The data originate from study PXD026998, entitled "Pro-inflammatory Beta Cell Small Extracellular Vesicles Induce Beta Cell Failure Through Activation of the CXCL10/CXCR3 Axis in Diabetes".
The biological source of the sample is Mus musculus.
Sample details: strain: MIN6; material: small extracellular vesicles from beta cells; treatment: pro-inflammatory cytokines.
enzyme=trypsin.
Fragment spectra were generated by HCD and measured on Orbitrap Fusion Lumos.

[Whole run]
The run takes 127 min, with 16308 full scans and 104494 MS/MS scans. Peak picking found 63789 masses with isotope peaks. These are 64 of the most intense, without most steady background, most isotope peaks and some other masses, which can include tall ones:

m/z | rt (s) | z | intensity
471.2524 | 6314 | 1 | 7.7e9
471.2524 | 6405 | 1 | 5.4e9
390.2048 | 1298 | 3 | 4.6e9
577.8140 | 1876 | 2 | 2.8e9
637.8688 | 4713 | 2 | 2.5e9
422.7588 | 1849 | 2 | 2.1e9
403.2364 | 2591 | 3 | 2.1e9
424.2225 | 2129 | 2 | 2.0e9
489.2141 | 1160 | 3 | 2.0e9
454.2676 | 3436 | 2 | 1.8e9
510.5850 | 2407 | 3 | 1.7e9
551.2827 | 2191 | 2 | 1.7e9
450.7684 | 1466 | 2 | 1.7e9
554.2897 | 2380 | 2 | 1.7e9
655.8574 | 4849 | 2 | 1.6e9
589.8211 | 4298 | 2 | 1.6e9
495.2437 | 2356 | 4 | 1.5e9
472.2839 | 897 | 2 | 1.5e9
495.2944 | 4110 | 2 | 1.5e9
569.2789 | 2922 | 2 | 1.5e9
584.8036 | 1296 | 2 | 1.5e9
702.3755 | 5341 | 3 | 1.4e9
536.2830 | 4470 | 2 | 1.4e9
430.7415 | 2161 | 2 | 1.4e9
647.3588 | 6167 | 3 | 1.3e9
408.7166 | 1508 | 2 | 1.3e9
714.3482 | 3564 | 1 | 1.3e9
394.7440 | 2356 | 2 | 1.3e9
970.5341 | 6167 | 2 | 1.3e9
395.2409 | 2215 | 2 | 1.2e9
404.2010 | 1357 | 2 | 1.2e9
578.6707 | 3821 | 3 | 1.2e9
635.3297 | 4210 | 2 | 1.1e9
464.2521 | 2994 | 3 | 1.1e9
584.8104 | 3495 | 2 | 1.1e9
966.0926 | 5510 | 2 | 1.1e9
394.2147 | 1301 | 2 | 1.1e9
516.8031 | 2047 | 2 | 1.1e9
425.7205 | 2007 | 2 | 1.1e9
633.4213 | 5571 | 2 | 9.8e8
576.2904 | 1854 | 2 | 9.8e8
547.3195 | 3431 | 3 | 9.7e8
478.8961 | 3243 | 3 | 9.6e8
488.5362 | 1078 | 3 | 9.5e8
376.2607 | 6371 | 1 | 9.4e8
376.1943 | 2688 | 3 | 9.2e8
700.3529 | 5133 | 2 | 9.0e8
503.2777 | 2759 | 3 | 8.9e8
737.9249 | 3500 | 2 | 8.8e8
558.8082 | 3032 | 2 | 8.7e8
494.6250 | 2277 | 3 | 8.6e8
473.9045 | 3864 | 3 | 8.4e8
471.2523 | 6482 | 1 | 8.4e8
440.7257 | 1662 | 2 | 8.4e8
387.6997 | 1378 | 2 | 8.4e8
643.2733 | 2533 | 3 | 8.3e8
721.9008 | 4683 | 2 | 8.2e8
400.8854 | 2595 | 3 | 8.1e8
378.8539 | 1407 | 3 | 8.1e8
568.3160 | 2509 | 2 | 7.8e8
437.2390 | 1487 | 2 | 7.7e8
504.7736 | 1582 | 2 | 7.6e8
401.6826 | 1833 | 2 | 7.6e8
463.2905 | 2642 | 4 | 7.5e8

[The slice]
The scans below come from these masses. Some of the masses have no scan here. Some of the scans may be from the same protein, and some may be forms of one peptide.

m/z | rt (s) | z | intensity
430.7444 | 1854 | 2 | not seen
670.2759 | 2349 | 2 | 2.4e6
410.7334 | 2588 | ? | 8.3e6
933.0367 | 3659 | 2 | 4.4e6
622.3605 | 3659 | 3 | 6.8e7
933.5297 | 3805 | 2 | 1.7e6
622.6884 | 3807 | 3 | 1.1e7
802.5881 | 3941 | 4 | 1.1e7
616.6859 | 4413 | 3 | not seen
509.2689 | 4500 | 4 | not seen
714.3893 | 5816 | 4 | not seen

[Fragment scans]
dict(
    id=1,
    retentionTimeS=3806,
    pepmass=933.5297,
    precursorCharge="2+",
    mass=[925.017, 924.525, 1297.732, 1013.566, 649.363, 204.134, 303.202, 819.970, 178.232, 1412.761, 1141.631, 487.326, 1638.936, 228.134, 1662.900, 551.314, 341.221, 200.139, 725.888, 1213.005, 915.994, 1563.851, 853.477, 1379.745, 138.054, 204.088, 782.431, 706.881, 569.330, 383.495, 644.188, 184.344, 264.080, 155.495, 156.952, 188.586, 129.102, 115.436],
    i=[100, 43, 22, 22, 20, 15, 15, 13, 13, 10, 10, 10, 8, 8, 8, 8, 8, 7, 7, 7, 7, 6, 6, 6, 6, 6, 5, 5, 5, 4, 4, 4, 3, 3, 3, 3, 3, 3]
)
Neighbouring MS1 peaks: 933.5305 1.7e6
What it could be:
  QVLLN(deam)GVQPSRADALVGK: near certain
Annotated peaks: y(1)-H2O (129.102), a(2) (200.139), y(2) (204.134), b(2) (228.134), y(3) (303.202), b(3) (341.221), y(5) (487.326), b(5)-H2O (551.314), b(5) (569.330), y(13)²⁺ (649.363), y(14)²⁺ (706.881), b(14)²⁺ (725.888), b(15)²⁺ (782.431), y(16)²⁺ (819.970), b(8) (853.477), p-H2O²⁺ (924.525), p-NH3²⁺ (925.017), y(10) (1013.566), y(11) (1141.631), y(13) (1297.732), b(13) (1379.745), y(14) (1412.761), b(15) (1563.851), y(16) (1638.936), b(16) (1662.900)

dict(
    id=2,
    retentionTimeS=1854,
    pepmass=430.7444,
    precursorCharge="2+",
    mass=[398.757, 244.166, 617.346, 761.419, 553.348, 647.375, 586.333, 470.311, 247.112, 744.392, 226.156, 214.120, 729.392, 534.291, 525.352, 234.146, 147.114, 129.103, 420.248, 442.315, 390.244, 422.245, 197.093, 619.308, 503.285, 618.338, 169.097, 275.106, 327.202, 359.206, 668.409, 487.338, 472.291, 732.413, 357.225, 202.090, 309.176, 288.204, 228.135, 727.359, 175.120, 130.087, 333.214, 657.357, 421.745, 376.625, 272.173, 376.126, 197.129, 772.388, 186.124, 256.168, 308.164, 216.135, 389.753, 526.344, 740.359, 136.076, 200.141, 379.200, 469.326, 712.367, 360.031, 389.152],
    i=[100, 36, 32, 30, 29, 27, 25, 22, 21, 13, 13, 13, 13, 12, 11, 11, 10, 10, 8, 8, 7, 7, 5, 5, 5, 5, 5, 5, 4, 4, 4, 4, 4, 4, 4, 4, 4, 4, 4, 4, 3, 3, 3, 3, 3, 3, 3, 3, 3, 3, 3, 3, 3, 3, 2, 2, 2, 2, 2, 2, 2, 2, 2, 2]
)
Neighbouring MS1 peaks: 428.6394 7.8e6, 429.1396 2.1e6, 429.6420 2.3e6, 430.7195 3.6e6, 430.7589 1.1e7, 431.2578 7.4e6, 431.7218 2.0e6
What it could be:
  VNLNSVSK: very likely
Annotated peaks: y(1)-H2O (129.103), y(1)-NH3 (130.087), y(1) (147.114), a(2) (186.124), b(2)-NH3 (197.093), b(2) (214.120), y(2)-H2O (216.135), y(2) (234.146), b(3) (327.202), y(3) (333.214), y(4) (420.248), p-H2O²⁺ (421.745), y(5) (534.291), y(6) (647.375), y(7)-NH3 (744.392), y(7) (761.419)

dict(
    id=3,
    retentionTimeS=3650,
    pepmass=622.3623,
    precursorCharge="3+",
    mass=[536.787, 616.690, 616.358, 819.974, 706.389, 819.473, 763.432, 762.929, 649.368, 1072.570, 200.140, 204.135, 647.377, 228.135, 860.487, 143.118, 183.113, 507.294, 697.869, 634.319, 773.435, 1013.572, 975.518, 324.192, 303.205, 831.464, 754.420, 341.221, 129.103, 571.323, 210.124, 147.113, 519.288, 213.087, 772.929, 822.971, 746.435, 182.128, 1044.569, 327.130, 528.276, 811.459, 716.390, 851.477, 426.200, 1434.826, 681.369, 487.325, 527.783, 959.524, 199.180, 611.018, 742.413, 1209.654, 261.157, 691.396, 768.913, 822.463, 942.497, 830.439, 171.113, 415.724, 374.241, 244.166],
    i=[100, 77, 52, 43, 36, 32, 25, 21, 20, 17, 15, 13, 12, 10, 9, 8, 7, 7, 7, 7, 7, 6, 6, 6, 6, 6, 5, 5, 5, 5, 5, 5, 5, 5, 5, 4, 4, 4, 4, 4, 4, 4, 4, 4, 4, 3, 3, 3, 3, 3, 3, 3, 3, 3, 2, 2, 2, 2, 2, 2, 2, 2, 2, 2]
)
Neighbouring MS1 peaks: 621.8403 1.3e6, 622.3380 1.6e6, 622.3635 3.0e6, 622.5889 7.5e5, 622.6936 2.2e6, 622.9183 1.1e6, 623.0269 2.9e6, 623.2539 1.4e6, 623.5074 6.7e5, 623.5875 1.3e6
Relative to scan 1, the neutral mass is about 0.98 Da lighter. Shared peaks include scan 1's b(2), b(3), y(2), y(3), y(5), y(10) and y(13)²⁺. Shifted by that mass, divided by the ion's charge: that scan's y(14)²⁺ to 706.389, y(16)²⁺ to 819.473.
What it could be:
  QVLLNGVQPSRADALVGK: near certain
Annotated peaks: y(1)-H2O (129.103), y(1) (147.113), a(2) (200.140), y(2) (204.135), b(2)-H2O (210.124), b(2) (228.135), y(5)²⁺ (244.166), y(3) (303.205), b(3)-NH3 (324.192), b(3) (341.221), y(5) (487.325), y(10)²⁺ (507.294), y(11)²⁺ (571.323), p-H2O³⁺ (616.358), p-NH3³⁺ (616.690), y(13)²⁺ (649.368), b(13)-NH3²⁺ (681.369), y(14)-NH3²⁺ (697.869), y(14)²⁺ (706.389), b(14)-H2O²⁺ (716.390), y(15)-NH3²⁺ (754.420), y(15)²⁺ (762.929), y(15)²⁺ 13C (763.432), b(15)-H2O²⁺ (772.929), b(15)-NH3²⁺ (773.435), y(16)²⁺ (819.473), y(16)²⁺ 13C (819.974), b(16)-H2O²⁺ (822.463), b(16)-NH3²⁺ (822.971), b(16)²⁺ (831.464), b(17)-NH3²⁺ (851.477), y(17)-NH3²⁺ (860.487), y(10) (1013.572)
Apparently also in the isolation window: GLPDNVSSVLNK/2 at m/z 621.84, with b(2) (171.113), y(2) (261.157), y(3) (374.241), y(6) (647.377), y(9) (975.518), y(10) (1072.570)

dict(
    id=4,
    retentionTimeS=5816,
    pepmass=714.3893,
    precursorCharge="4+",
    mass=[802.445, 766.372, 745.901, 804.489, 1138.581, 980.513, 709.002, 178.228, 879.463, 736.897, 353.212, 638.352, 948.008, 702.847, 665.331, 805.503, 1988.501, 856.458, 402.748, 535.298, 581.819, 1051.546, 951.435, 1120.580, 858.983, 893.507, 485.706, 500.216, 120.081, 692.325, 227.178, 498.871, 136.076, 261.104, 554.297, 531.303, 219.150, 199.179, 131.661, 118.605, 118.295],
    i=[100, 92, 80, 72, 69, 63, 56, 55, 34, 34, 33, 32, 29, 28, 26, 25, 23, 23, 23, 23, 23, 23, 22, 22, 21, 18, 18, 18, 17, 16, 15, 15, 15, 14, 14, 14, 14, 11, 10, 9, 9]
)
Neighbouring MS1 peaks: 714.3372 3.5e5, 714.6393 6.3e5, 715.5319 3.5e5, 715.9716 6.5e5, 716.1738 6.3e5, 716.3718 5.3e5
What it could be:
  VRAQHIVPC(cam)TISQLLSATLTDEVFR: near certain
Protein: Replication protein A 32 kDa subunit (Rpa2, Q62193)
Annotated peaks: b(2)-NH3²⁺ (120.081), int LL (227.178), b(6)²⁺ (353.212), b(7)²⁺ (402.748), b(14)³⁺ (535.298), b(10)²⁺ (581.819), b(11)²⁺ (638.352), y(5) (665.331), b(13)-H2O²⁺ (736.897), b(13)²⁺ (745.901), y(6) (766.372), b(14)²⁺ (802.445), b(7) (804.489), b(15)²⁺ (858.983), y(7) (879.463), b(16)-H2O²⁺ (893.507), y(8) (980.513), y(9) (1051.546), y(10)-H2O (1120.580), y(10) (1138.581)

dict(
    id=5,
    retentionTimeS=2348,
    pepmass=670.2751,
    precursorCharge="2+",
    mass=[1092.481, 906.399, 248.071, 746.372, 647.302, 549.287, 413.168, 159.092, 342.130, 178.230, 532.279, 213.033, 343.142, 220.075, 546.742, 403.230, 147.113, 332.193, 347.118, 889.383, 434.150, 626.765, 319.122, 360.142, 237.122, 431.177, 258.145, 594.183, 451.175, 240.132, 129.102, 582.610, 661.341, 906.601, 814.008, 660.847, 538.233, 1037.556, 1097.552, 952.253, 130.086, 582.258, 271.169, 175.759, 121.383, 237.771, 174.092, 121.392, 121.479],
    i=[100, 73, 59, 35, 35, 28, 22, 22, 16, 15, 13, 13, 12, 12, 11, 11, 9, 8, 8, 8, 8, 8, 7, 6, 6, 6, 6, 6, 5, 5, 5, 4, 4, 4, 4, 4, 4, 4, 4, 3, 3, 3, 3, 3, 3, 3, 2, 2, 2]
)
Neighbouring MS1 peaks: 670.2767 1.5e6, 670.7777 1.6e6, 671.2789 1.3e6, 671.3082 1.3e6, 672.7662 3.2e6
What it could be:
  SC(cam)WC(cam)VDEAGQK: near certain
Annotated peaks: y(1)-H2O (129.102), y(1)-NH3 (130.086), y(1) (147.113), imm(W) (159.092), a(2) (220.075), b(2) (248.071), y(2)-NH3 (258.145), int C(cam)W-CO (319.122), y(3) (332.193), int C(cam)W (347.118), y(4) (403.230), b(3) (434.150), y(5) (532.279), y(9)-NH3²⁺ (538.233), y(9)²⁺ (546.742), b(4) (594.183), y(10)²⁺ (626.765), y(6) (647.302), y(7) (746.372), y(8)-NH3 (889.383), y(8) (906.399), y(9) (1092.481)

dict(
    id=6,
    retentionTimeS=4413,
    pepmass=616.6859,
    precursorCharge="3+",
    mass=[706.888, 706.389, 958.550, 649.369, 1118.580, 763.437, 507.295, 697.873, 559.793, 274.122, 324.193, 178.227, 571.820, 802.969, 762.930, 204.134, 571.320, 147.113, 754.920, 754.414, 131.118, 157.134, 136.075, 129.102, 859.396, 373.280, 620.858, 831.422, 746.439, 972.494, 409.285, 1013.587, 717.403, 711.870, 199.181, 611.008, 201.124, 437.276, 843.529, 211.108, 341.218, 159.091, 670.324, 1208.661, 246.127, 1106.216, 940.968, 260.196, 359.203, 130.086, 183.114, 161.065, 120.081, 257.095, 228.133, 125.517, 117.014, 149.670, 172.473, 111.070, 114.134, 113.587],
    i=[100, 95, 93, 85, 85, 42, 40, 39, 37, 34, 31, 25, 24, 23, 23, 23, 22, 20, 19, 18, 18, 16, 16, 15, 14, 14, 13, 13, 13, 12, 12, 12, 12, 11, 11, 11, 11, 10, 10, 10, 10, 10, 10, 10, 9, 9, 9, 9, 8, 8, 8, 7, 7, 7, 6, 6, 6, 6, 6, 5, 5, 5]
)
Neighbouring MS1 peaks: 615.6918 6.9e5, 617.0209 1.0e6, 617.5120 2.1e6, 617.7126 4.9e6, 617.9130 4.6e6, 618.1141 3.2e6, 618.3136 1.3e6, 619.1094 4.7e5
Compared with scan 3, the neutral mass is about 17.03 Da lighter. Recurring here: scan 3's y(1), y(2), y(10), y(10)²⁺, y(11)²⁺, y(13)²⁺, y(14)²⁺ and y(15)²⁺. Shifted by that mass: that scan's b(2) to 211.108, b(3) to 324.193.
What it could be:
  (pyro)-QVLLNGVQPSRADALVGK: near certain
Annotated peaks: y(1)-H2O (129.102), y(1)-NH3 (130.086), y(1) (147.113), a(2) (183.114), y(2) (204.134), b(2) (211.108), b(3) (324.193), int LLN (341.218), a(4) (409.285), b(4) (437.276), y(10)²⁺ (507.295), y(11)²⁺ (571.320), y(11)²⁺ 13C (571.820), p-NH3³⁺ (611.008), y(12)²⁺ (620.858), y(13)²⁺ (649.369), y(14)-NH3²⁺ (697.873), y(14)²⁺ (706.389), y(14)²⁺ 13C (706.888), y(15)-NH3²⁺ (754.414), y(15)-NH3²⁺ 13C (754.920), y(15)²⁺ (762.930), y(15)²⁺ 13C (763.437), y(10) (1013.587)

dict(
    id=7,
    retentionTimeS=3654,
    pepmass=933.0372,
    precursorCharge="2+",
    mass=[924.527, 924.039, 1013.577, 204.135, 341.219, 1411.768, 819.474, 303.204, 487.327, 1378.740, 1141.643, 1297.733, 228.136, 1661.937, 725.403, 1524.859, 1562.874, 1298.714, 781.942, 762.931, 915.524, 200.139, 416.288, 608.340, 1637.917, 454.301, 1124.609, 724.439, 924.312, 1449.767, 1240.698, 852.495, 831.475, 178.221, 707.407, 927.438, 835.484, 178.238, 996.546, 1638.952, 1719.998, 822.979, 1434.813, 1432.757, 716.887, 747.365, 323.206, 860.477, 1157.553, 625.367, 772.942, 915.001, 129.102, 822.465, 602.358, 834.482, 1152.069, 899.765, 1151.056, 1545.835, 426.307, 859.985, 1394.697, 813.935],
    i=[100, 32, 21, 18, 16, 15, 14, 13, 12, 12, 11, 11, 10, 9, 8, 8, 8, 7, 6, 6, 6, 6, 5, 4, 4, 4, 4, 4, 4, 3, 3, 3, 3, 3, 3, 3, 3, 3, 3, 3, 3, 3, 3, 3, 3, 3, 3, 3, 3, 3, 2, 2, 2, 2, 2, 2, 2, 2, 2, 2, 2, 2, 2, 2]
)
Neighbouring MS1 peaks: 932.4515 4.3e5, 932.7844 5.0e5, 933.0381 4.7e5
Same neutral mass as scan 3, at another charge and at about the same time. Recurring here: scan 3's b(3), b(16)²⁺, y(2), y(3), y(5), y(10), y(15)²⁺ and y(16)²⁺.
What it could be:
  QVLLNGVQPSRADALVGK: near certain
Annotated peaks: y(1)-H2O (129.102), a(2) (200.139), y(2) (204.135), b(2) (228.136), y(3) (303.204), b(3)-H2O (323.206), b(3) (341.219), y(4) (416.288), a(4) (426.307), b(4) (454.301), y(5) (487.327), y(6) (602.358), b(6)-NH3 (608.340), b(6) (625.367), b(7)-NH3 (707.407), b(14)-NH3²⁺ (716.887), b(7) (724.439), b(14)²⁺ (725.403), y(15)²⁺ (762.931), b(15)-H2O²⁺ (772.942), b(15)²⁺ (781.942), y(16)²⁺ (819.474), b(16)-H2O²⁺ (822.465), b(16)²⁺ (831.475), b(8)-H2O (834.482), b(8) (852.495), b(17)²⁺ (859.985), p-H2O²⁺ (924.039), p-NH3²⁺ (924.527), y(10)-NH3 (996.546), y(10) (1013.577), y(11)-NH3 (1124.609), y(11) (1141.643), y(12) (1240.698), y(13) (1297.733), b(13) (1378.740), y(14) (1411.768), b(14)-NH3 (1432.757), y(15) (1524.859), b(15)-NH3 (1545.835), b(15) (1562.874), b(16) (1661.937), y(17)-NH3 (1719.998)

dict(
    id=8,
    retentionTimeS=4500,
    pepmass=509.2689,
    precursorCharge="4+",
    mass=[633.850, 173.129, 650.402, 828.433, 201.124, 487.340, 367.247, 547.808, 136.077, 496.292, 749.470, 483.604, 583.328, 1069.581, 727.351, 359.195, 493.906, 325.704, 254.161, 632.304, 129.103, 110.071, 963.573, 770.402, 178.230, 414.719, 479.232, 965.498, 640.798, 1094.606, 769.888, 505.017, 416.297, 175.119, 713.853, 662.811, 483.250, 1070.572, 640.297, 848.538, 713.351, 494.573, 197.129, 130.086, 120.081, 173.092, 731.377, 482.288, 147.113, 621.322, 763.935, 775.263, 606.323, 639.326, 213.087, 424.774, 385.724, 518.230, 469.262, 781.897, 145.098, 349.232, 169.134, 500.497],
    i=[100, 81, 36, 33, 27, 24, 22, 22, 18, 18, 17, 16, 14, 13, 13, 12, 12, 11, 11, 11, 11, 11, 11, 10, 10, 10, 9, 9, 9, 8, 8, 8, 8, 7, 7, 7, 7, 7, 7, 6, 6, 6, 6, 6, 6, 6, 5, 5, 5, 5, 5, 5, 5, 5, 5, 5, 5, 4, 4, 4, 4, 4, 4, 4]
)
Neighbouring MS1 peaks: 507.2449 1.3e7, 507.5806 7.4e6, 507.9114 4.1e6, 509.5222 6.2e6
What it could be:
  RPIELSD(-h2o)YIHPVC(cam)LPDK: toss-up
  RPIELS(-h2o)DYIHPVC(cam)LPDK: long shot
The site of the modification is ambiguous.
Annotated peaks under the best match: imm(H) (110.071), y(1)-H2O (129.103), y(1)-NH3 (130.086), imm(Y) (136.077), y(1) (147.113), b(3)-H2O²⁺ (175.119), b(2) (254.161), b(3)-H2O (349.232), y(3) (359.195), b(3) (367.247), y(7)²⁺ (414.719), y(8)²⁺ (483.250), b(4) (496.292), p-NH3⁴⁺ (505.017), y(10)²⁺ (621.322), y(5) (632.304), y(12)²⁺ (713.351), y(12)²⁺ 13C (713.853), y(6) (731.377), y(13)²⁺ (769.888), b(13)²⁺ (781.897), y(7) (828.433), y(8) (965.498), b(9) (1069.581)

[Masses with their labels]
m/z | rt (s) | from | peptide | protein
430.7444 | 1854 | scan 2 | VNLNSVSK | -
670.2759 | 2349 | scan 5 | SC(cam)WC(cam)VDEAGQK | -
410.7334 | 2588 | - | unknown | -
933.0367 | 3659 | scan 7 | QVLLNGVQPSRADALVGK | -
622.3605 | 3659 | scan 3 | QVLLNGVQPSRADALVGK | -
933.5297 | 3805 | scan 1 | QVLLN(deam)GVQPSRADALVGK | -
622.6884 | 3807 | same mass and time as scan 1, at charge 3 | QVLLN(deam)GVQPSRADALVGK | -
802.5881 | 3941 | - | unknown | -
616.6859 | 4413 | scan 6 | (pyro)-QVLLNGVQPSRADALVGK | -
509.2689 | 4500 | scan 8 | RPIELSD(-h2o)YIHPVC(cam)LPDK (site uncertain) | -
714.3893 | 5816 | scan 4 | VRAQHIVPC(cam)TISQLLSATLTDEVFR | Rpa2